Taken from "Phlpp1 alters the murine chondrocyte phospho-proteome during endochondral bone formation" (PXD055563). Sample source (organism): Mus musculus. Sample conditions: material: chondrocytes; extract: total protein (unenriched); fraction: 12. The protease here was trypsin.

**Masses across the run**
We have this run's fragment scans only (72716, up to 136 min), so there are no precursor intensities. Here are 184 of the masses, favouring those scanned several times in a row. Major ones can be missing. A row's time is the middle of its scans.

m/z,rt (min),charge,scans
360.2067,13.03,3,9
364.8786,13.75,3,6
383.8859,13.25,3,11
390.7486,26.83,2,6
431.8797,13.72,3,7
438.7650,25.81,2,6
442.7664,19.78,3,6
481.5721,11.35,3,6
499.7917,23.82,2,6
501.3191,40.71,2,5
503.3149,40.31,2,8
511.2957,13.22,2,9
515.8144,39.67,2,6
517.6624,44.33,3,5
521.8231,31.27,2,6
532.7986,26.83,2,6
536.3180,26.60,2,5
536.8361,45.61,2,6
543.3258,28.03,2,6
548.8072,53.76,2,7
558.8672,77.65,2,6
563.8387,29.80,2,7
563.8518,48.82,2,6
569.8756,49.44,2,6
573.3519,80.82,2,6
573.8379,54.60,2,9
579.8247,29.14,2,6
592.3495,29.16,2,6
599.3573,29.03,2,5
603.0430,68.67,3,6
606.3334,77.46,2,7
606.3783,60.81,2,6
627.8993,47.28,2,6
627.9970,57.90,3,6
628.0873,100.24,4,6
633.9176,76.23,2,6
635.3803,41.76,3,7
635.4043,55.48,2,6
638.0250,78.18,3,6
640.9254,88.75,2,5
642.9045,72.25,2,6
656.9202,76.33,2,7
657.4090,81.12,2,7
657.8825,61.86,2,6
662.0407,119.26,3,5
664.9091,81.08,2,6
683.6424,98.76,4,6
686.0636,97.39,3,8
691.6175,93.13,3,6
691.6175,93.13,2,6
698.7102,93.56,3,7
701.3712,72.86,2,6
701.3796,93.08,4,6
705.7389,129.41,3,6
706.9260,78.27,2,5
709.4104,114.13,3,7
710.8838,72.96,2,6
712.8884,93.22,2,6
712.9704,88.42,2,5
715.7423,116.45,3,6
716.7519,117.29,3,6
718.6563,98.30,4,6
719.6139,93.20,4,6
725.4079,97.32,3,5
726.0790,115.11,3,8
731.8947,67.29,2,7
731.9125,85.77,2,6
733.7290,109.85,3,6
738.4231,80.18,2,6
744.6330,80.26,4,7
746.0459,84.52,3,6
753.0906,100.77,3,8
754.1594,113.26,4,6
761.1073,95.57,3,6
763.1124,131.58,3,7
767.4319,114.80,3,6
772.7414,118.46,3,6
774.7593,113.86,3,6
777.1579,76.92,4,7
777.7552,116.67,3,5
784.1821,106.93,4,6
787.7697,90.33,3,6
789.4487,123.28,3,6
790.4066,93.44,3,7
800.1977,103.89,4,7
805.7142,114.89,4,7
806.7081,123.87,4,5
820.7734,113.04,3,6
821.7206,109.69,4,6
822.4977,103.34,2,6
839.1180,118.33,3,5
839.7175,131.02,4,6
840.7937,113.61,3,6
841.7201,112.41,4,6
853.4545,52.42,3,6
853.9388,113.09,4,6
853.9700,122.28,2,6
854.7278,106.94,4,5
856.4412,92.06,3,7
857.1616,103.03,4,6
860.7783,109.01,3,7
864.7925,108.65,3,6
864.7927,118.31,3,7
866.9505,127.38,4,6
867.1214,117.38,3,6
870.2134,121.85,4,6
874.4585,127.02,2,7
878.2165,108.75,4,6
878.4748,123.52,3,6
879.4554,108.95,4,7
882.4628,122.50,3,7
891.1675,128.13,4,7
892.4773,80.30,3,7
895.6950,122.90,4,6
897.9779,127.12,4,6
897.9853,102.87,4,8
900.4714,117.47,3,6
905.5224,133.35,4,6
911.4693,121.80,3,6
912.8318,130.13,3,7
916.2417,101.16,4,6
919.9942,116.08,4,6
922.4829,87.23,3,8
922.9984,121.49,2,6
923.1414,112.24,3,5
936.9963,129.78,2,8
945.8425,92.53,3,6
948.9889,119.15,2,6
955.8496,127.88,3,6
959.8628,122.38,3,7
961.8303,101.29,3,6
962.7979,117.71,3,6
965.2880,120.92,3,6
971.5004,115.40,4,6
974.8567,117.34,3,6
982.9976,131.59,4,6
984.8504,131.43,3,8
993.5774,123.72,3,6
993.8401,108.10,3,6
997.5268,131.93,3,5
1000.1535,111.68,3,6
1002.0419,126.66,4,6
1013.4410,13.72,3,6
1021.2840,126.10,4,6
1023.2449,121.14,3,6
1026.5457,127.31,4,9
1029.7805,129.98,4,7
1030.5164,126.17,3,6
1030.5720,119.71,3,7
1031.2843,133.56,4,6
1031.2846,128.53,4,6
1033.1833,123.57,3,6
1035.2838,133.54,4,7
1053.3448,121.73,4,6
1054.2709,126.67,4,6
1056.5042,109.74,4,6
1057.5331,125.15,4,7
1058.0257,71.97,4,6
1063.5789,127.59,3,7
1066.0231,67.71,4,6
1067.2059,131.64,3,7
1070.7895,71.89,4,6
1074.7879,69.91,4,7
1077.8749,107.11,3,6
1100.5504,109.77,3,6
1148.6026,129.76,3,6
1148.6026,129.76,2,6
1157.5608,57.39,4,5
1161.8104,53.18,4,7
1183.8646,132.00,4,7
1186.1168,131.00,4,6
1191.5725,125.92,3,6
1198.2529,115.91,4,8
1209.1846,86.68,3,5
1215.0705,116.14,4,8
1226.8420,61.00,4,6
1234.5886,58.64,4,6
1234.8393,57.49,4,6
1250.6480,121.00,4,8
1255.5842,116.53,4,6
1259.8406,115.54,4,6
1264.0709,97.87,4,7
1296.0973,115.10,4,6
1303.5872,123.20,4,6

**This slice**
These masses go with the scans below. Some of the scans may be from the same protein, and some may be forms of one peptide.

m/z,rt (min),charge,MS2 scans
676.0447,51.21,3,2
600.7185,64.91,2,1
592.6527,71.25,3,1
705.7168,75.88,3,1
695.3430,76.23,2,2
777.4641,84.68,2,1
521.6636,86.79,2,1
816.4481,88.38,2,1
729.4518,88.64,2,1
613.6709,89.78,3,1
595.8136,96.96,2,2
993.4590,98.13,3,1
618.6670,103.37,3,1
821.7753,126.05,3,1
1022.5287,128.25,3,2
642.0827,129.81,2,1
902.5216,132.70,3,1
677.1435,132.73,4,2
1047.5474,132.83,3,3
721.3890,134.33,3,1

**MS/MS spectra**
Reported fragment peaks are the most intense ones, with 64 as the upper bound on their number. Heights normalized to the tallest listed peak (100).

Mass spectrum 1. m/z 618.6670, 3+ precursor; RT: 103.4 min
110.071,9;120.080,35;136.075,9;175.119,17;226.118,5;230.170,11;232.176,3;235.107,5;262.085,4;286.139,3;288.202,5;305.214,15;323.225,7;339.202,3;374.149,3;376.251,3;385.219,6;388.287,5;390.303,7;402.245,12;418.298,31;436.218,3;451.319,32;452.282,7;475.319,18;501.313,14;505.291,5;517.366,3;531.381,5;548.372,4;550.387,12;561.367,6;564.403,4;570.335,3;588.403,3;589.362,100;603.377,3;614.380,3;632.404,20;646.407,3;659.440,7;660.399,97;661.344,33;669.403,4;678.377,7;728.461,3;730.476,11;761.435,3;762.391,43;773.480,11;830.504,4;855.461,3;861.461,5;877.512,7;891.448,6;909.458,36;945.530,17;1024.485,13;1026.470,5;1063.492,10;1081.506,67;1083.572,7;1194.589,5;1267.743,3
Annotation:
* 175.119 = y1
* 288.202 = y2
* 402.245 = y3
* 501.313 = y4
* 661.344 = y5
* 762.391 = y6
* 909.458 = y7
* 1024.485 = y8
* 1081.506 = y9
* 1194.589 = y10
* 418.298 = b1
* 475.319 = b2
* 589.362 = b3
* 660.399 = b4
* 773.480 = b5
* 830.504 = b6
* 945.530 = b7
* 385.219 = y3-NH3
* 891.448 = y7-H2O
* 1063.492 = y9-H2O
* 390.303 = a1
* 561.367 = a3
* 632.404 = a4
* 262.085 = int(TC[Carbamidomethyl])
* 286.139 = int(LGD)
* 374.149 = int(C[Carbamidomethyl]VN)
* 120.080 = Imm-F
* 305.214 = whole tag
First choice: [TMTpro]-LGNALGDFTC[Carbamidomethyl]VNIR
P(correct): 99%
Protein: F-box/WD repeat-containing protein 8 (Fbxw8, Q8BIA4)

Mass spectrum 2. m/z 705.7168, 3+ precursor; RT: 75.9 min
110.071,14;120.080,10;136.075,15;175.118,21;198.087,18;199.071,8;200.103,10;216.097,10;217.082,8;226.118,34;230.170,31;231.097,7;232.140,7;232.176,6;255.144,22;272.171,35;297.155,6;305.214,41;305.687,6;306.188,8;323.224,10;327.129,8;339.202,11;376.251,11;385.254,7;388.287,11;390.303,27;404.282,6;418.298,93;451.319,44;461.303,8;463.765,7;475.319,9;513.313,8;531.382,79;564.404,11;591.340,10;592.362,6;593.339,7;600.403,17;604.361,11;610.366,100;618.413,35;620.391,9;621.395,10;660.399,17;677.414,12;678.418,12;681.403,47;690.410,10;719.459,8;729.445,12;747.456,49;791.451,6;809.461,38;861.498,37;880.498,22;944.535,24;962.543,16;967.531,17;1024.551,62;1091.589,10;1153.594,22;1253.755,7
Annotation:
* 175.118 = y1
* 272.171 = y2
* 385.254 = y3
* 513.313 = y4
* 610.366 = y5
* 305.687 = y5^2
* 681.403 = y6
* 809.461 = y7
* 880.498 = y8
* 967.531 = y9
* 1024.551 = y10
* 1153.594 = y11
* 418.298 = b1
* 531.382 = b2
* 618.413 = b3
* 747.456 = b4
* 861.498 = b5
* 962.543 = b6
* 1091.589 = b7
* 255.144 = y2-NH3
* 593.339 = y5-NH3
* 600.403 = b3-H2O
* 729.445 = b4-H2O
* 944.535 = b6-H2O
* 390.303 = a1
* 719.459 = a4
* 198.087 = int(NT-H2O)
* 199.071 = int(SE-H2O)
* 200.103 = int(AQ)
* 216.097 = int(NT)
* 217.082 = int(SE)
* 226.118 = int(PQ)
* 231.097 = int(TE)
* 297.155 = int(QAP)
* 339.202 = int(PQL)
* 305.214 = whole tag
First choice: [TMTpro]-LISENTEGSAQAPQLPR
P(correct): 99%
Protein: Mitogen-activated protein kinase kinase kinase kinase 5 (Map4k5, Q8BPM2)

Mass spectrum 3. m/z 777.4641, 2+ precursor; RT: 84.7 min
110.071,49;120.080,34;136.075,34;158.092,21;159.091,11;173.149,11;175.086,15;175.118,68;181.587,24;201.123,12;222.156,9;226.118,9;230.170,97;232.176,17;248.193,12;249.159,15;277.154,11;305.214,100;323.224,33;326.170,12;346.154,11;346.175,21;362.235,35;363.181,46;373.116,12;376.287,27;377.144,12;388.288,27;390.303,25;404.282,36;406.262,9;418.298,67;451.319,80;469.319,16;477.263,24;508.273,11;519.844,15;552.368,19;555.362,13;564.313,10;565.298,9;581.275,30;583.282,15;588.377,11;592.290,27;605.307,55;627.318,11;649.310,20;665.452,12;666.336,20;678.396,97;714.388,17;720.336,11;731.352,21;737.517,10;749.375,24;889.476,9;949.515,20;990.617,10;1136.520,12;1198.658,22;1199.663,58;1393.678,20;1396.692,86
Annotation:
* 451.319 = y1
* 552.368 = y2
* 665.452 = y3
* 990.617 = y6
* 404.282 = b1
* 564.313 = b2
* 889.476 = b5
* 376.287 = a1
* 305.214 = whole tag
First choice: [TMTpro]-VC[Carbamidomethyl]PDLLTK[TMTpro]
P(correct): 90%
Protein: Nucleolar pre-ribosomal-associated protein 1 (Urb1, Q571H0)
Likely co-fragmented peptide: [TMTpro]-LLSSEDIEGMR, 2+, precursor 777.41. Ions: y1 175.118, y3 363.181, y5 605.307, y6 720.336, b6 949.515, y10 1136.520

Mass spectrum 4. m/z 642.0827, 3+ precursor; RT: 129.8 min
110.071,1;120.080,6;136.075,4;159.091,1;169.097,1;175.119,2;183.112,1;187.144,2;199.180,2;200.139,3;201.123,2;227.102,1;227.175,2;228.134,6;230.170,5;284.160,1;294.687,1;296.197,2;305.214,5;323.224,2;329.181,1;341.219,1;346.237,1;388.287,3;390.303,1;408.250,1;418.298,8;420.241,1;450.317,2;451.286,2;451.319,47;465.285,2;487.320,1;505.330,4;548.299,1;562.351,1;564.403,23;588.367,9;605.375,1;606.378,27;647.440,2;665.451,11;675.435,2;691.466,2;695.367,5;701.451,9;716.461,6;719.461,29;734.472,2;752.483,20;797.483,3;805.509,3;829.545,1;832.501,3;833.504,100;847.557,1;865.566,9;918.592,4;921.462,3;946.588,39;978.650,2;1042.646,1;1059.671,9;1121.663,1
Annotation:
* 451.319 = y1
* 564.403 = y2
* 665.451 = y3
* 752.483 = y4
* 865.566 = y5
* 978.650 = y6
* 418.298 = b1
* 505.330 = b2
* 606.378 = b3
* 719.461 = b4
* 833.504 = b5
* 946.588 = b6
* 1059.671 = b7
* 647.440 = y3-H2O
* 734.472 = y4-H2O
* 847.557 = y5-H2O
* 487.320 = b2-H2O
* 588.367 = b3-H2O
* 701.451 = b4-H2O
* 1042.646 = b7-NH3
* 390.303 = a1
* 691.466 = a4
* 805.509 = a5
* 918.592 = a6
* 183.112 = int(LS-H2O)
* 199.180 = int(IL-CO)
* 200.139 = int(IN-CO)
* 201.123 = int(LS)
* 227.175 = int(IL)
* 228.134 = int(IN)
* 329.181 = int(TIN)
* 341.219 = int(INI)
* 305.214 = whole tag
First choice: [TMTpro]-ISTINILLSTLK[TMTpro]
P(correct): 99%
Protein: Nucleolar pre-ribosomal-associated protein 1 (Urb1, Q571H0)

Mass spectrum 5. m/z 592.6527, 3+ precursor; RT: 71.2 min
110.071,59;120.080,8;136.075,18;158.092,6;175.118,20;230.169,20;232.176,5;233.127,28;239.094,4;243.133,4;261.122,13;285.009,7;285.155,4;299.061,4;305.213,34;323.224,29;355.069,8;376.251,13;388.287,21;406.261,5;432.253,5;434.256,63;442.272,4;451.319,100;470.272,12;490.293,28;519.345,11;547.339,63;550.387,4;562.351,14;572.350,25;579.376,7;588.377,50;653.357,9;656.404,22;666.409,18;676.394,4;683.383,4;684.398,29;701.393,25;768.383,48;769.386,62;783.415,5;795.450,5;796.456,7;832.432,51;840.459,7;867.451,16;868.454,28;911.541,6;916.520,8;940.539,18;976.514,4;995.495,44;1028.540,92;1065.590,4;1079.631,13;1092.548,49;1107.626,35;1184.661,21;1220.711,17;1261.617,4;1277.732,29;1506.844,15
Annotation:
* 175.118 = y1
* 572.350 = y5
* 701.393 = y6
* 832.432 = y7
* 995.495 = y8
* 1092.548 = y9
* 434.256 = b1
* 547.339 = b2
* 684.398 = b3
* 1261.617 = b8
* 158.092 = y1-NH3
* 683.383 = y6-H2O
* 406.261 = a1
* 519.345 = a2
* 656.404 = a3
* 285.155 = int(GVQ)
* 110.071 = Imm-H
* 136.075 = Imm-Y
* 305.213 = whole tag
First choice: [TMTpro]-ELHPYMEGVQIR
P(correct): 99%
Protein: Nucleolar pre-ribosomal-associated protein 1 (Urb1, Q571H0)

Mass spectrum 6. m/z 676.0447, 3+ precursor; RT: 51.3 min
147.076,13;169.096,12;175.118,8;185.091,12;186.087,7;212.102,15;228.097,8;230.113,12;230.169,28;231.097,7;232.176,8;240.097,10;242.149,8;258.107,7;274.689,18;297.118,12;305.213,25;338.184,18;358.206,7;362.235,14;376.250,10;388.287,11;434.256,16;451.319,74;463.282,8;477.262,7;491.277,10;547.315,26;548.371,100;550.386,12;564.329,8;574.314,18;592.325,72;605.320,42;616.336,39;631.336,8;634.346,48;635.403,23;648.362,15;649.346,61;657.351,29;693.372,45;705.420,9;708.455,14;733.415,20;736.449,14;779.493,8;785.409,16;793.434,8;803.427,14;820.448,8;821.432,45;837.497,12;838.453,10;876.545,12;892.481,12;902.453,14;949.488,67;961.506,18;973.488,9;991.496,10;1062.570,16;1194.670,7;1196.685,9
Annotation:
* 451.319 = y1
* 550.386 = y2
* 708.455 = y4
* 779.493 = y5
* 876.545 = y6
* 376.250 = b1
* 463.282 = b2
* 592.325 = b3
* 649.346 = b4
* 991.496 = b8
* 574.314 = b3-H2O
* 631.336 = b4-H2O
* 902.453 = b7-H2O
* 973.488 = b8-H2O
* 564.329 = a3
* 212.102 = int(SAA-H2O)
* 230.113 = int(SAA)
* 305.213 = whole tag
First choice: [TMTpro]-ASEGPSSAASPAGTVK[TMTpro] isolated at M+1
P(correct): 99%
Protein: Nucleolar pre-ribosomal-associated protein 1 (Urb1, Q571H0)

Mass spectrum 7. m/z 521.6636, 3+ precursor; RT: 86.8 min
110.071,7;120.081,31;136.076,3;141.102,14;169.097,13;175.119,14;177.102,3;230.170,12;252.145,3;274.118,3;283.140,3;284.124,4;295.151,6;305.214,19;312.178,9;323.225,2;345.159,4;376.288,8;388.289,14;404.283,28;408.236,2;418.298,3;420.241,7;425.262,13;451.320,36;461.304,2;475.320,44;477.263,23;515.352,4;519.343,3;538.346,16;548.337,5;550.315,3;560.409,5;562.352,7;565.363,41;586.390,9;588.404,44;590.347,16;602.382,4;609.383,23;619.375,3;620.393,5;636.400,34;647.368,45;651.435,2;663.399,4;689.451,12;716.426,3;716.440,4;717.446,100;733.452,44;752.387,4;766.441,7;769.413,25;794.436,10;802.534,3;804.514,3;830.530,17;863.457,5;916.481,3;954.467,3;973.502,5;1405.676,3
Annotation:
* 451.320 = y1
* 565.363 = y2
* 636.400 = y3
* 733.452 = y4
* 404.283 = b1
* 475.320 = b2
* 588.404 = b3
* 717.446 = b4
* 830.530 = b5
* 548.337 = y2-NH3
* 619.375 = y3-NH3
* 716.426 = y4-NH3
* 376.288 = a1
* 560.409 = a3
* 689.451 = a4
* 802.534 = a5
* 141.102 = int(PA-CO)
* 169.097 = int(PA)
* 283.140 = int(PAN)
* 305.214 = whole tag
First choice: [TMTpro]-VALELPANK[TMTpro]
P(correct): 99%
Protein: Nucleolar pre-ribosomal-associated protein 1 (Urb1, Q571H0)

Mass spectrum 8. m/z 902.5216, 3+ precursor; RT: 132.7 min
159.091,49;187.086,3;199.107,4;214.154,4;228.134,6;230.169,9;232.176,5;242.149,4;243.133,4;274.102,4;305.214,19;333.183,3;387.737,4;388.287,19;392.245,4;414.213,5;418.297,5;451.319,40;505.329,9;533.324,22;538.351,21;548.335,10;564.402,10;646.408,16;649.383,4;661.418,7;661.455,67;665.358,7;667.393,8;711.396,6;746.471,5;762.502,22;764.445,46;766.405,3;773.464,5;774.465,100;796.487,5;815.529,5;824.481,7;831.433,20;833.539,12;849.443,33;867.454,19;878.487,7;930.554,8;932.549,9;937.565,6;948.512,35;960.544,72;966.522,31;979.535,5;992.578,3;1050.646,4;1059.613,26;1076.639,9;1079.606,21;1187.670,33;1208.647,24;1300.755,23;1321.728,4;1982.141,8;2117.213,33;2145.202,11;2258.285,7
Annotation:
* 451.319 = y1
* 564.402 = y2
* 661.455 = y3
* 762.502 = y4
* 833.539 = y5
* 1076.639 = y7
* 418.297 = b1
* 533.324 = b2
* 646.408 = b3
* 774.465 = b4
* 960.544 = b5
* 1059.613 = b6
* 1187.670 = b7
* 1300.755 = b8
* 815.529 = y5-H2O
* 505.329 = a2
* 746.471 = a4
* 932.549 = a5
* 199.107 = int(TP)
* 214.154 = int(LQ-CO)
* 228.134 = int(VQ)
* 242.149 = int(LQ)
* 274.102 = int(SEG)
* 414.213 = int(QWV)
* 159.091 = Imm-W
* 305.214 = whole tag
First choice: [TMTpro]-LDLQWVQILSEGWATPLK[TMTpro]
P(correct): 99%
Protein: Bifunctional 3'-phosphoadenosine 5'-phosphosulfate synthase 2 (Papss2, O88428)

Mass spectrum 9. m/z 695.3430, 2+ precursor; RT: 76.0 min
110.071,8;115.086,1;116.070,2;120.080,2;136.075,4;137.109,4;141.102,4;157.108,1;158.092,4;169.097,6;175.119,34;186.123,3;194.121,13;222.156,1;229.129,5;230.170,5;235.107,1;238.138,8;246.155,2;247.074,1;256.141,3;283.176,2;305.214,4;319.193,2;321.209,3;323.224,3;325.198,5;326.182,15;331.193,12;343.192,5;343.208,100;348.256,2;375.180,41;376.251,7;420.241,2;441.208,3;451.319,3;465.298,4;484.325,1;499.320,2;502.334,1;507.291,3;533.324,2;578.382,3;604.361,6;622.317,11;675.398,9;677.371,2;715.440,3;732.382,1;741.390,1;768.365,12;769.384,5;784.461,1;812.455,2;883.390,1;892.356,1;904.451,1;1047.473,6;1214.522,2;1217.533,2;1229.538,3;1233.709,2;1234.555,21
Annotation:
* 175.119 = y1
* 246.155 = y2
* 343.208 = y3
* 768.365 = y6
* 883.390 = y7
* 376.251 = b1
* 507.291 = b2
* 622.317 = b3
* 769.384 = b4
* 1047.473 = b6
* 157.108 = y1-H2O
* 158.092 = y1-NH3
* 229.129 = y2-NH3
* 325.198 = y3-H2O
* 326.182 = y3-NH3
* 441.208 = y4-NH3
* 348.256 = a1
* 741.390 = a4
* 141.102 = int(PA-CO)
* 169.097 = int(PA)
* 247.074 = int(MD)
* 120.080 = Imm-F
* 136.075 = Imm-Y
* 305.214 = whole tag
First choice: [TMTpro]-AMDFYDPAR
P(correct): 99%
Protein: Bifunctional 3'-phosphoadenosine 5'-phosphosulfate synthase 2 (Papss2, O88428)

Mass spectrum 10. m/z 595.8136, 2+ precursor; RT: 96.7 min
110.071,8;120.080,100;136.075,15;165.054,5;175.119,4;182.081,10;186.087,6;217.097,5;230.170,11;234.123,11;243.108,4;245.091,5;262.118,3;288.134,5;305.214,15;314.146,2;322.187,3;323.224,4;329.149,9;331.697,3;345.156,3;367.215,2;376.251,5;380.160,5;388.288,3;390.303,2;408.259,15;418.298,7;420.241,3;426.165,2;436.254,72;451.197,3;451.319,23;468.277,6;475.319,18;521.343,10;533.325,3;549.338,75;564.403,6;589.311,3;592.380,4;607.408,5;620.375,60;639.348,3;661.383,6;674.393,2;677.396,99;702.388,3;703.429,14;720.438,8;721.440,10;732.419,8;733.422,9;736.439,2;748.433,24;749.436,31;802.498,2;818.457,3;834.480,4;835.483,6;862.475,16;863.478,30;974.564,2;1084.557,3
Annotation:
* 182.081 = y1
* 329.149 = y2
* 436.254 = b1
* 549.338 = b2
* 620.375 = b3
* 677.396 = b4
* 748.433 = b5
* 862.475 = b6
* 426.165 = y3-NH3
* 408.259 = a1
* 521.343 = a2
* 592.380 = a3
* 720.438 = a5
* 834.480 = a6
* 186.087 = int(AN)
* 234.123 = int(NF-CO)
* 243.108 = int(GAN)
* 262.118 = int(NF)
* 314.146 = int(AGAN)
* 120.080 = Imm-F
* 136.075 = Imm-Y
* 305.214 = whole tag
First choice: [TMTpro]-MIAGANFY
P(correct): 99%
Protein: Bifunctional 3'-phosphoadenosine 5'-phosphosulfate synthase 2 (Papss2, O88428)

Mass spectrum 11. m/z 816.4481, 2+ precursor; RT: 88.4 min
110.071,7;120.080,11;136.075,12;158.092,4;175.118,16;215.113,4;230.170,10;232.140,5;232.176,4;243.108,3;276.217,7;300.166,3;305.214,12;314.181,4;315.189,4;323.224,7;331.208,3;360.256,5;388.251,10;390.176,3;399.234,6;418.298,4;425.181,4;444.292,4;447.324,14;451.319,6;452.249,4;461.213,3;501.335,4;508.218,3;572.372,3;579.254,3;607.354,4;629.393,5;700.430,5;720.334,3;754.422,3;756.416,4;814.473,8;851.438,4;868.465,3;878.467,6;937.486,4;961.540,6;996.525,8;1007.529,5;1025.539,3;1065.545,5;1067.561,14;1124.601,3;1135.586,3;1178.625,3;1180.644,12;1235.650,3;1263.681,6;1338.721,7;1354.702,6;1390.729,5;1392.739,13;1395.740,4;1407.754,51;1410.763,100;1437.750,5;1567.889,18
Annotation:
* 175.118 = y1
* 232.140 = y2
* 331.208 = y3
* 444.292 = y4
* 607.354 = y5
* 754.422 = y6
* 868.465 = y7
* 996.525 = y9
* 1067.561 = y10
* 1180.644 = y11
* 452.249 = b1
* 878.467 = b6
* 1025.539 = b7
* 158.092 = y1-NH3
* 215.113 = y2-NH3
* 314.181 = y3-NH3
* 851.438 = y7-NH3
* 501.335 = b2-CH4SO
* 572.372 = b3-CH4SO
* 629.393 = b4-CH4SO
* 700.430 = b5-CH4SO
* 814.473 = b6-CH4SO
* 961.540 = b7-CH4SO
* 1007.529 = b7-H2O
* 1124.601 = b8-CH4SO
* 243.108 = int(GAN)
* 390.176 = int(GANF)
* 425.181 = int(NFY)
* 120.080 = Imm-F
* 136.075 = Imm-Y
* 305.214 = whole tag
First choice: [TMTpro]-M[Oxidation]IAGANFYIVGR
P(correct): 99%
Protein: Bifunctional 3'-phosphoadenosine 5'-phosphosulfate synthase 2 (Papss2, O88428)

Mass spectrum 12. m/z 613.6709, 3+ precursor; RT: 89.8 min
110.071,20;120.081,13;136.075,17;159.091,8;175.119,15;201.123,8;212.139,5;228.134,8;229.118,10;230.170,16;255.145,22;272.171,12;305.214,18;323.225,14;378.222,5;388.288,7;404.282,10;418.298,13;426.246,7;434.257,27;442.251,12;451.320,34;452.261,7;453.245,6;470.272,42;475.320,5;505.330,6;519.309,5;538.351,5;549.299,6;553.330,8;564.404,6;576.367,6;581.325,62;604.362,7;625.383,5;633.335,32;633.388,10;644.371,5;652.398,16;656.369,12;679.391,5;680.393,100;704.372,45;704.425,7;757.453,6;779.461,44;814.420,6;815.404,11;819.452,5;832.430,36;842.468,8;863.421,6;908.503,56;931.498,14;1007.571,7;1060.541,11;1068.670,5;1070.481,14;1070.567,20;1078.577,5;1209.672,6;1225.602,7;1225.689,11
Annotation:
* 175.119 = y1
* 272.171 = y2
* 470.272 = y4
* 633.335 = y5
* 704.372 = y6
* 832.430 = y7
* 931.498 = y8
* 1060.541 = y9
* 434.257 = b1
* 581.325 = b2
* 680.393 = b3
* 779.461 = b4
* 908.503 = b5
* 1007.571 = b6
* 255.145 = y2-NH3
* 452.261 = y4-H2O
* 453.245 = y4-NH3
* 814.420 = y7-H2O
* 815.404 = y7-NH3
* 553.330 = a2
* 652.398 = a3
* 201.123 = int(VE-CO)
* 228.134 = int(VQ)
* 229.118 = int(VE)
* 120.081 = Imm-F
* 136.075 = Imm-Y
* 305.214 = whole tag
First choice: [TMTpro]-EFVVEVQAYPTPR
P(correct): 99%
Protein: Platelet-derived growth factor receptor alpha (Pdgfra, P26618)

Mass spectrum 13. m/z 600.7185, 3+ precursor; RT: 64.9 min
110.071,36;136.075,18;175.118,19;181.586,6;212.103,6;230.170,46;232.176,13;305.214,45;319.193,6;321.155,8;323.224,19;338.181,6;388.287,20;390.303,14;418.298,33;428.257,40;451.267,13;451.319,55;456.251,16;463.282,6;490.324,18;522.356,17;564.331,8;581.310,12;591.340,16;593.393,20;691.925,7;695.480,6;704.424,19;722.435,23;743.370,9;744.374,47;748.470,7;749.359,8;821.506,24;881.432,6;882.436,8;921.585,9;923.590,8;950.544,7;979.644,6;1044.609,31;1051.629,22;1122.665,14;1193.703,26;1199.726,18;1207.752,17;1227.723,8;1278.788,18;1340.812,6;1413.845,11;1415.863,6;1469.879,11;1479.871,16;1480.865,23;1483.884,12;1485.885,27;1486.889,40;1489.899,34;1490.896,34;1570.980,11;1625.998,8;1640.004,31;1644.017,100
Annotation:
* 451.319 = y1
* 522.356 = y2
* 593.393 = y3
* 722.435 = y4
* 821.506 = y5
* 950.544 = y6
* 691.925 = y7^2
* 418.298 = b1
* 979.644 = b3
* 490.324 = b3^2
* 1207.752 = b5
* 1278.788 = b6
* 704.424 = y4-H2O
* 390.303 = a1
* 305.214 = whole tag
First choice: [TMTpro]-LK[TMTpro]EVEAAK[TMTpro]
P(correct): 99%
Protein: Protein kinase C and casein kinase substrate in neurons protein 2 (Pacsin2, Q9WVE8)

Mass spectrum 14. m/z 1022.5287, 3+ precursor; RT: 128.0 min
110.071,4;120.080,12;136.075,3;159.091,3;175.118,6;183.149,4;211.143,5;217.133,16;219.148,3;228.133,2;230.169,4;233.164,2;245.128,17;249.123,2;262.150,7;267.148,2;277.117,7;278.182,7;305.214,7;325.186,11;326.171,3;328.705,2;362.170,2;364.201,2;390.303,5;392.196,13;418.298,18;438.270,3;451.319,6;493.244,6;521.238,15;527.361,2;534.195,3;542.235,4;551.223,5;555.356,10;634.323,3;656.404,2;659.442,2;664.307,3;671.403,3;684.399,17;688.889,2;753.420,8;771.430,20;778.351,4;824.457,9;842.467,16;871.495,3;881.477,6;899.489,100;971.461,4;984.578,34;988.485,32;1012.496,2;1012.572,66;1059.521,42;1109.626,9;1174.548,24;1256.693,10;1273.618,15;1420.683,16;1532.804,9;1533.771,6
Annotation:
* 175.118 = y1
* 262.150 = y2
* 551.223 = y4
* 664.307 = y5
* 778.351 = y6
* 988.485 = y8
* 1059.521 = y9
* 1174.548 = y10
* 1273.618 = y11
* 1420.683 = y12
* 1533.771 = y13
* 418.298 = b1
* 555.356 = b2
* 278.182 = b2^2
* 684.399 = b3
* 771.430 = b4
* 842.467 = b5
* 899.489 = b6
* 1012.572 = b7
* 1109.626 = b8
* 1256.693 = b9
* 1532.804 = b11
* 534.195 = y4-NH3
* 971.461 = y8-NH3
* 753.420 = b4-H2O
* 824.457 = b5-H2O
* 881.477 = b6-H2O
* 390.303 = a1
* 527.361 = a2
* 656.404 = a3
* 871.495 = a6
* 984.578 = a7
* 183.149 = int(LP-CO)
* 211.143 = int(LP)
* 217.133 = int(PF-CO)
* 228.133 = int(LN)
* 245.128 = int(PF)
* 249.123 = int(FE-CO)
* 277.117 = int(FE)
* 325.186 = int(PLN)
* 362.170 = int(FVD)
* 392.196 = int(PFF)
* 438.270 = int(PLNI)
* 521.238 = int(PFFE)
* 634.323 = int(PFFEI)
* 110.071 = Imm-H
* 120.080 = Imm-F
* 305.214 = whole tag
First choice: [TMTpro]-IHESAGLPFFEIFVDAPLNIC[Carbamidomethyl]ESR
P(correct): 99%
Protein: Bifunctional 3'-phosphoadenosine 5'-phosphosulfate synthase 2 (Papss2, O88428)

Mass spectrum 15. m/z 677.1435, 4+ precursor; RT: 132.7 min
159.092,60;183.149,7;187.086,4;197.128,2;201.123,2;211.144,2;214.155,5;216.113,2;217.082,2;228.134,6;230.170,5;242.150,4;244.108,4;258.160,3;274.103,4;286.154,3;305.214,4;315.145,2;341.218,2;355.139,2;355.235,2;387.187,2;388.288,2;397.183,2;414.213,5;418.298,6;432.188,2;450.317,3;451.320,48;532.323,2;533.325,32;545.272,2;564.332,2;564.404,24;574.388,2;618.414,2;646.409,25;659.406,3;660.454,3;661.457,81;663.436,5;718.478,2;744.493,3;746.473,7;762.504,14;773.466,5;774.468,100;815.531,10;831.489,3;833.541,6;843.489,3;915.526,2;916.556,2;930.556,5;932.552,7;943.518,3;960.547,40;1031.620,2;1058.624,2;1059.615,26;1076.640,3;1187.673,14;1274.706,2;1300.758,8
The same neutral mass as scan 8, at another charge and at about the same time. The peaks in common include that scan's b7, b8, y1, y2, y3, y4, y5 and y7.
Annotation:
* 451.320 = y1
* 564.404 = y2
* 661.457 = y3
* 762.504 = y4
* 833.541 = y5
* 1076.640 = y7
* 418.298 = b1
* 533.325 = b2
* 646.409 = b3
* 774.468 = b4
* 960.547 = b5
* 1059.615 = b6
* 1187.673 = b7
* 1300.758 = b8
* 744.493 = y4-H2O
* 815.531 = y5-H2O
* 1058.624 = y7-H2O
* 1274.706 = y9-H2O
* 943.518 = b5-NH3
* 618.414 = a3
* 746.473 = a4
* 932.552 = a5
* 1031.620 = a6
* 183.149 = int(PL-CO)
* 201.123 = int(LS)
* 211.144 = int(PL)
* 214.155 = int(LQ-CO)
* 216.113 = int(GW-CO)
* 217.082 = int(SE)
* 228.134 = int(VQ)
* 242.150 = int(LQ)
* 244.108 = int(GW)
* 258.160 = int(WV-CO)
* 274.103 = int(SEG)
* 286.154 = int(WV)
* 315.145 = int(QW)
* 341.218 = int(VQI)
* 355.235 = int(QIL)
* 387.187 = int(LSEG)
* 414.213 = int(QWV)
* 159.092 = Imm-W
* 305.214 = whole tag
First choice: [TMTpro]-LDLQWVQILSEGWATPLK[TMTpro]
P(correct): 99%
Protein: Bifunctional 3'-phosphoadenosine 5'-phosphosulfate synthase 2 (Papss2, O88428)

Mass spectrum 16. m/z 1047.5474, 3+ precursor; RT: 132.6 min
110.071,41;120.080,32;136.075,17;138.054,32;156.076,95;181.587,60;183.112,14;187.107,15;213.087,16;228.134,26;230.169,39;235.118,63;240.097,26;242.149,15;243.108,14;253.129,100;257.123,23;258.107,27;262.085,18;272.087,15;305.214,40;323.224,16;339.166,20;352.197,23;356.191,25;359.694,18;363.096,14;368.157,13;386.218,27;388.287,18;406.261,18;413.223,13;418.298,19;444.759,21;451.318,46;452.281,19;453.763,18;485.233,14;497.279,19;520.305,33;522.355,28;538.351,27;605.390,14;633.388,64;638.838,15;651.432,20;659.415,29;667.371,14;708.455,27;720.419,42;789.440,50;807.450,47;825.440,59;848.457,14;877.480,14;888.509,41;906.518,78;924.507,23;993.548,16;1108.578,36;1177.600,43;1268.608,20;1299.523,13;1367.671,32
Annotation:
* 156.076 = y1
* 253.129 = y2
* 352.197 = y3
* 406.261 = b1
* 520.305 = b2
* 633.388 = b3
* 720.419 = b4
* 807.450 = b5
* 906.518 = b6
* 993.548 = b7
* 1108.578 = b8
* 1268.608 = b9
* 1367.671 = b10
* 235.118 = y2-H2O
* 789.440 = b5-H2O
* 888.509 = b6-H2O
* 605.390 = a3
* 356.191 = int(VQQ)
* 363.096 = int(SDC[Carbamidomethyl])
* 485.233 = int(EQNI)
* 110.071 = Imm-H
* 305.214 = whole tag
First choice: [TMTpro]-TNLSSVSDC[Carbamidomethyl]VQQVVELLQEQNIVPH
P(correct): 99%
Protein: Bifunctional 3'-phosphoadenosine 5'-phosphosulfate synthase 2 (Papss2, O88428)

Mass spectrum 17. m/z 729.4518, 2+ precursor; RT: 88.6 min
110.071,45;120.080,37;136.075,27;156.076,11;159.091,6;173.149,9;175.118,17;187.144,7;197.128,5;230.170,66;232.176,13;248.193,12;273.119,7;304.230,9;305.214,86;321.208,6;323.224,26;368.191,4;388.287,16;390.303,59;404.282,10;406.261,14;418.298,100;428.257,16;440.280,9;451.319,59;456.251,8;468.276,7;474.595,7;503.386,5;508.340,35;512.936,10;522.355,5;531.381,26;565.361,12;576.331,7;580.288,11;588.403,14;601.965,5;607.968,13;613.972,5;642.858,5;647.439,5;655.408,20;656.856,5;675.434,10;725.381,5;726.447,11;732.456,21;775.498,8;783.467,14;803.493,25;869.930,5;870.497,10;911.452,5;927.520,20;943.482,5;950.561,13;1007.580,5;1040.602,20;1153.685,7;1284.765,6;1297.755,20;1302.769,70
Annotation:
* 451.319 = y1
* 508.340 = y2
* 655.408 = y3
* 726.447 = y4
* 783.467 = y5
* 870.497 = y6
* 927.520 = y7
* 1040.602 = y8
* 418.298 = b1
* 531.381 = b2
* 588.403 = b3
* 675.434 = b4
* 732.456 = b5
* 803.493 = b6
* 950.561 = b7
* 1007.580 = b8
* 390.303 = a1
* 503.386 = a2
* 647.439 = a4
* 775.498 = a6
* 273.119 = int(GSGA)
* 120.080 = Imm-F
* 305.214 = whole tag
First choice: [TMTpro]-ILGSGAFGK[TMTpro]
P(correct): 99%
Protein: Platelet-derived growth factor receptor alpha (Pdgfra, P26618)

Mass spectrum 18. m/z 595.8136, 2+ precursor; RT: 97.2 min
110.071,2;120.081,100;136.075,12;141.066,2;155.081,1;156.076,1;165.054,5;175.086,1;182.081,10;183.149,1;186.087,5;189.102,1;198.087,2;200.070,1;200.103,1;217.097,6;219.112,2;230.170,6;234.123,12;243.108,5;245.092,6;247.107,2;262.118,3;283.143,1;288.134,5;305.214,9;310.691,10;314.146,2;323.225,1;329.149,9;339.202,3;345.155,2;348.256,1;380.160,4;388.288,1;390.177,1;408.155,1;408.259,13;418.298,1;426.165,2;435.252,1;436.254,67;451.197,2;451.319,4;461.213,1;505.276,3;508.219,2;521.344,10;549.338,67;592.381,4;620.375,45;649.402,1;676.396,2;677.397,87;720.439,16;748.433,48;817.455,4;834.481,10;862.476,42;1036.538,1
Same precursor as scan 10. Recurring here: that scan's b1, b2, b3, b4, b5, b6, y1 and y2.
Annotation:
* 182.081 = y1
* 329.149 = y2
* 436.254 = b1
* 549.338 = b2
* 620.375 = b3
* 677.397 = b4
* 748.433 = b5
* 862.476 = b6
* 426.165 = y3-NH3
* 408.259 = a1
* 521.344 = a2
* 592.381 = a3
* 649.402 = a4
* 720.439 = a5
* 834.481 = a6
* 186.087 = int(AN)
* 200.103 = int(AGA)
* 234.123 = int(NF-CO)
* 243.108 = int(GAN)
* 262.118 = int(NF)
* 314.146 = int(AGAN)
* 390.177 = int(GANF)
* 120.081 = Imm-F
* 136.075 = Imm-Y
* 305.214 = whole tag
First choice: [TMTpro]-MIAGANFY
P(correct): 99%
Protein: Bifunctional 3'-phosphoadenosine 5'-phosphosulfate synthase 2 (Papss2, O88428)

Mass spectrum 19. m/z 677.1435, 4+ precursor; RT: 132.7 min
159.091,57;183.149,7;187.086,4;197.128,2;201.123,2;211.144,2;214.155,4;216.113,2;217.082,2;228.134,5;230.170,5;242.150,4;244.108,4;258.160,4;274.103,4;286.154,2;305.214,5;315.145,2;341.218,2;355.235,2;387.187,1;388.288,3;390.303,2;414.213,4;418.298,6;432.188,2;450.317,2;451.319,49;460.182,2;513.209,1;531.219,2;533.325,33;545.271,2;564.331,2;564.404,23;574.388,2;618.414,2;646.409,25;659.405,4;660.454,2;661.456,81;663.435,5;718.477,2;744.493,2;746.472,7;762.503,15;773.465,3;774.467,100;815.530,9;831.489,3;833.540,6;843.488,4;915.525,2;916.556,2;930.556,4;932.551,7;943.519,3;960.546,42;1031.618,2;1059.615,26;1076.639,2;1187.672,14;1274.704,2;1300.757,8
Same precursor as scan 15 and at about the same time. Recurring here: scan 15's b7, b8, y1, y2, y3, y4, y5 and y7.
Annotation:
* 451.319 = y1
* 564.404 = y2
* 661.456 = y3
* 762.503 = y4
* 833.540 = y5
* 1076.639 = y7
* 418.298 = b1
* 533.325 = b2
* 646.409 = b3
* 774.467 = b4
* 960.546 = b5
* 1059.615 = b6
* 1187.672 = b7
* 1300.757 = b8
* 744.493 = y4-H2O
* 815.530 = y5-H2O
* 1274.704 = y9-H2O
* 943.519 = b5-NH3
* 390.303 = a1
* 618.414 = a3
* 746.472 = a4
* 932.551 = a5
* 1031.618 = a6
* 183.149 = int(PL-CO)
* 201.123 = int(LS)
* 211.144 = int(PL)
* 214.155 = int(LQ-CO)
* 216.113 = int(GW-CO)
* 217.082 = int(SE)
* 228.134 = int(VQ)
* 242.150 = int(LQ)
* 244.108 = int(GW)
* 258.160 = int(WV-CO)
* 274.103 = int(SEG)
* 286.154 = int(WV)
* 315.145 = int(QW)
* 341.218 = int(VQI)
* 355.235 = int(QIL)
* 387.187 = int(LSEG)
* 414.213 = int(QWV)
* 460.182 = int(SEGW)
* 159.091 = Imm-W
* 305.214 = whole tag
First choice: [TMTpro]-LDLQWVQILSEGWATPLK[TMTpro]
P(correct): 99%
Protein: Bifunctional 3'-phosphoadenosine 5'-phosphosulfate synthase 2 (Papss2, O88428)

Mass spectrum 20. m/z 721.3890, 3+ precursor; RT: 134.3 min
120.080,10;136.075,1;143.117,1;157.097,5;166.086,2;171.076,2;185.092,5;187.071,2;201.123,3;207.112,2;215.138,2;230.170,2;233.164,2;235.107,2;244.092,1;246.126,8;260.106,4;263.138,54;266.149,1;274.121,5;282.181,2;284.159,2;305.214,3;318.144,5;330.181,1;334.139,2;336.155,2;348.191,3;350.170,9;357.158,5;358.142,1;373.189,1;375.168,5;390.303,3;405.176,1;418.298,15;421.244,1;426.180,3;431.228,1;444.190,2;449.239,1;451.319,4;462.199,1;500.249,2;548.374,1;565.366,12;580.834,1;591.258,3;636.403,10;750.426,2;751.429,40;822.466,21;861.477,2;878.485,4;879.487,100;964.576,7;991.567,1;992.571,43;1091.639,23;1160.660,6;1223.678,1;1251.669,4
Annotation:
* 166.086 = y1
* 263.138 = y2
* 350.170 = y3
* 418.298 = b1
* 565.366 = b2
* 636.403 = b3
* 751.429 = b4
* 822.466 = b5
* 879.487 = b6
* 992.571 = b7
* 1091.639 = b8
* 1251.669 = b9
* 861.477 = b6-H2O
* 390.303 = a1
* 964.576 = a7
* 1223.678 = a9
* 157.097 = int(SP-CO)
* 185.092 = int(SP)
* 187.071 = int(AD)
* 201.123 = int(IS)
* 207.112 = int(SF-CO)
* 215.138 = int(IT)
* 235.107 = int(SF)
* 244.092 = int(DAG)
* 246.126 = int(C[Carbamidomethyl]I-CO)
* 260.106 = int(VC[Carbamidomethyl])
* 274.121 = int(C[Carbamidomethyl]I)
* 318.144 = int(TSF-H2O)
* 330.181 = int(SFI-H2O)
* 334.139 = int(FAD)
* 336.155 = int(TSF)
* 348.191 = int(SFI)
* 357.158 = int(C[Carbamidomethyl]IT-H2O)
* 373.189 = int(LVC[Carbamidomethyl])
* 375.168 = int(C[Carbamidomethyl]IT)
* 405.176 = int(FADA)
* 449.239 = int(ITSF)
* 462.199 = int(C[Carbamidomethyl]ITS)
* 120.080 = Imm-F
* 305.214 = whole tag
First choice: [TMTpro]-LFADAGLVC[Carbamidomethyl]ITSFISPF
P(correct): 99%
Protein: Bifunctional 3'-phosphoadenosine 5'-phosphosulfate synthase 2 (Papss2, O88428)

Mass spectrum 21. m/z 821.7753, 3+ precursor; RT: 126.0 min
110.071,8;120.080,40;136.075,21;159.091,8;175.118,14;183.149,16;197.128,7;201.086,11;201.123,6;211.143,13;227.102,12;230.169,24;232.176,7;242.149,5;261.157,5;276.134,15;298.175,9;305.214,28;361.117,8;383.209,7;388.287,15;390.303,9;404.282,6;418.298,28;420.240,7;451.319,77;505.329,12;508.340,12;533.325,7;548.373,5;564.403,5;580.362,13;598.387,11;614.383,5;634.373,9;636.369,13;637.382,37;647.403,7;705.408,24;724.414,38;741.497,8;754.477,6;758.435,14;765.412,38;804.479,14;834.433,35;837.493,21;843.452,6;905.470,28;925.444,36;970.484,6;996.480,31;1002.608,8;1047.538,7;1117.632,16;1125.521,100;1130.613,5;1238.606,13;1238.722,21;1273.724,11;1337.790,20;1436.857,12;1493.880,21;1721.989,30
Annotation:
* 451.319 = y1
* 580.362 = y2
* 637.382 = y3
* 724.414 = y4
* 837.493 = y5
* 418.298 = b1
* 505.329 = b2
* 636.369 = b3
* 765.412 = b4
* 925.444 = b5
* 996.480 = b6
* 1125.521 = b7
* 1238.606 = b8
* 905.470 = y13-H2O^2
* 390.303 = a1
* 201.086 = int(AE)
* 201.123 = int(LS)
* 242.149 = int(QL)
* 276.134 = int(FQ)
* 361.117 = int(EC[Carbamidomethyl]A)
* 120.080 = Imm-F
* 305.214 = whole tag
First choice: [TMTpro]-ISMEC[Carbamidomethyl]AEIFQLLSGEK[TMTpro]
P(correct): 99%
Protein: Nucleolar pre-ribosomal-associated protein 1 (Urb1, Q571H0)

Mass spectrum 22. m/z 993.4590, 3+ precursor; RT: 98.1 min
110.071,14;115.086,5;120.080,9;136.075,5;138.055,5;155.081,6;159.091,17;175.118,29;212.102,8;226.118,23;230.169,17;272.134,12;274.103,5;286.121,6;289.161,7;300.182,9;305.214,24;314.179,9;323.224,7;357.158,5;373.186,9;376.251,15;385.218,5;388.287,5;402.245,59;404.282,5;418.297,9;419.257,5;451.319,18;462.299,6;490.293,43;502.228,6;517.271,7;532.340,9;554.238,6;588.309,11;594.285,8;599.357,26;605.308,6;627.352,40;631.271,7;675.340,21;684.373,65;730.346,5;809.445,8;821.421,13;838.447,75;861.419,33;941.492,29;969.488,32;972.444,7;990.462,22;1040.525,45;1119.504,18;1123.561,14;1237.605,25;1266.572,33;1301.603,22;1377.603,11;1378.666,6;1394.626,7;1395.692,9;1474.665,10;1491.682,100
Annotation:
* 175.118 = y1
* 289.161 = y2
* 402.245 = y3
* 517.271 = y4
* 588.309 = y5
* 675.340 = y6
* 861.419 = y7
* 990.462 = y8
* 1119.504 = y9
* 1266.572 = y10
* 1394.626 = y11
* 1491.682 = y12
* 376.251 = b1
* 490.293 = b2
* 627.352 = b3
* 314.179 = b3^2
* 684.373 = b4
* 838.447 = b6
* 969.488 = b7
* 1040.525 = b8
* 594.285 = b9^2
* 1301.603 = b10
* 272.134 = y2-NH3
* 385.218 = y3-NH3
* 972.444 = y8-H2O
* 1377.603 = y11-NH3
* 1474.665 = y12-NH3
* 821.421 = b6-NH3
* 1123.561 = b9-CH4SO
* 1237.605 = b10-CH4SO
* 462.299 = a2
* 599.357 = a3
* 941.492 = a7
* 155.081 = int(GP)
* 212.102 = int(GPG)
* 226.118 = int(PQ)
* 274.103 = int(SAD)
* 286.121 = int(PGM)
* 357.158 = int(PGMA)
* 373.186 = int(PQF)
* 502.228 = int(PQFE)
* 631.271 = int(PQFEE)
* 110.071 = Imm-H
* 120.080 = Imm-F
* 159.091 = Imm-W
* 305.214 = whole tag
First choice: [TMTpro]-ANHGPGMAM[Oxidation]NWPQFEEWSADLNR
P(correct): 99%
Protein: Protein kinase C and casein kinase substrate in neurons protein 2 (Pacsin2, Q9WVE8)

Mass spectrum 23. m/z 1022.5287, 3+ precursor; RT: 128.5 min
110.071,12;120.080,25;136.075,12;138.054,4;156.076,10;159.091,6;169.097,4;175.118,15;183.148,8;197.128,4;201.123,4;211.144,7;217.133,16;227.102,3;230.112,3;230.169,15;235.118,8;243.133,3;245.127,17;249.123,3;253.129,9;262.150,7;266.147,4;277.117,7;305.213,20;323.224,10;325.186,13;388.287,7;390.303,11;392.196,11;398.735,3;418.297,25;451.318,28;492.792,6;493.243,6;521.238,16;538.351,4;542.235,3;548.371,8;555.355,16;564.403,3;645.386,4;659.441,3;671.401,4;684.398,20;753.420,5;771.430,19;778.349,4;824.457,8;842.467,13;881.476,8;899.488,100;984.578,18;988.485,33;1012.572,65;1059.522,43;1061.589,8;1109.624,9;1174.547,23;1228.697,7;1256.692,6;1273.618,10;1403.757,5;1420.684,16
The same precursor as scan 14. The peaks in common include scan 14's y1, y2, y6, y8, y9, y10, y11 and y12.
Annotation:
* 175.118 = y1
* 262.150 = y2
* 778.349 = y6
* 988.485 = y8
* 1059.522 = y9
* 1174.547 = y10
* 1273.618 = y11
* 1420.684 = y12
* 418.297 = b1
* 555.355 = b2
* 684.398 = b3
* 771.430 = b4
* 842.467 = b5
* 899.488 = b6
* 1012.572 = b7
* 1109.624 = b8
* 1256.692 = b9
* 1403.757 = b10
* 753.420 = b4-H2O
* 824.457 = b5-H2O
* 881.476 = b6-H2O
* 390.303 = a1
* 984.578 = a7
* 1228.697 = a9
* 169.097 = int(AP)
* 183.148 = int(LP-CO)
* 211.144 = int(LP)
* 217.133 = int(PF-CO)
* 243.133 = int(EI)
* 245.127 = int(PF)
* 249.123 = int(FE-CO)
* 277.117 = int(FE)
* 325.186 = int(PLN)
* 392.196 = int(PFF)
* 521.238 = int(PFFE)
* 110.071 = Imm-H
* 120.080 = Imm-F
* 305.213 = whole tag
First choice: [TMTpro]-IHESAGLPFFEIFVDAPLNIC[Carbamidomethyl]ESR
P(correct): 99%
Protein: Bifunctional 3'-phosphoadenosine 5'-phosphosulfate synthase 2 (Papss2, O88428)

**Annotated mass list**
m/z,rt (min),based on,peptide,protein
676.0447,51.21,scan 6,[TMTpro]-ASEGPSSAASPAGTVK[TMTpro] isolated at M+1,Urb1
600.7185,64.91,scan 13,[TMTpro]-LK[TMTpro]EVEAAK[TMTpro],Pacsin2
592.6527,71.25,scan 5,[TMTpro]-ELHPYMEGVQIR,Urb1
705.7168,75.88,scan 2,[TMTpro]-LISENTEGSAQAPQLPR,Map4k5
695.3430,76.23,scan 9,[TMTpro]-AMDFYDPAR,Papss2
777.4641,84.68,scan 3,[TMTpro]-VC[Carbamidomethyl]PDLLTK[TMTpro],Urb1
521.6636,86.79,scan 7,[TMTpro]-VALELPANK[TMTpro],Urb1
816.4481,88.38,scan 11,[TMTpro]-M[Oxidation]IAGANFYIVGR,Papss2
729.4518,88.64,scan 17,[TMTpro]-ILGSGAFGK[TMTpro],Pdgfra
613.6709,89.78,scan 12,[TMTpro]-EFVVEVQAYPTPR,Pdgfra
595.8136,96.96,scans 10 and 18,[TMTpro]-MIAGANFY,Papss2
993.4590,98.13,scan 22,[TMTpro]-ANHGPGMAM[Oxidation]NWPQFEEWSADLNR,Pacsin2
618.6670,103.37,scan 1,[TMTpro]-LGNALGDFTC[Carbamidomethyl]VNIR,Fbxw8
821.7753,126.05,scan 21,[TMTpro]-ISMEC[Carbamidomethyl]AEIFQLLSGEK[TMTpro],Urb1
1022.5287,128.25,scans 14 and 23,[TMTpro]-IHESAGLPFFEIFVDAPLNIC[Carbamidomethyl]ESR,Papss2
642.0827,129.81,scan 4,[TMTpro]-ISTINILLSTLK[TMTpro],Urb1
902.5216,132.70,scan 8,[TMTpro]-LDLQWVQILSEGWATPLK[TMTpro],Papss2
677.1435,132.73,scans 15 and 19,[TMTpro]-LDLQWVQILSEGWATPLK[TMTpro],Papss2
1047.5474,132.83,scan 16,[TMTpro]-TNLSSVSDC[Carbamidomethyl]VQQVVELLQEQNIVPH,Papss2
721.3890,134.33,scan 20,[TMTpro]-LFADAGLVC[Carbamidomethyl]ITSFISPF,Papss2

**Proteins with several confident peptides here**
- Scans 3, 4, 5, 6, 7 and 21: 6 peptides of Nucleolar pre-ribosomal-associated protein 1 (Urb1, Q571H0). These scans cover residues 8-23, 74-89, 237-248, 366-373, 608-616 and 1108-1119 of its 2274 residues.
- Scans 8, 9, 10, 11, 14, 15, 16, 18, 19, 20 and 23: 7 peptides of Bifunctional 3'-phosphoadenosine 5'-phosphosulfate synthase 2 (Papss2, O88428). These scans cover residues 110-126, 136-159, 195-219, 253-270, 507-518 and 567-575 of its 621 residues.
- Scans 12 and 17: 2 peptides of Platelet-derived growth factor receptor alpha (Pdgfra, P26618). These scans cover residues 334-346 and 598-606 of its 1089 residues.
- Scans 13 and 22: 2 peptides of Protein kinase C and casein kinase substrate in neurons protein 2 (Pacsin2, Q9WVE8). These scans cover residues 149-156 and 288-310 of its 486 residues.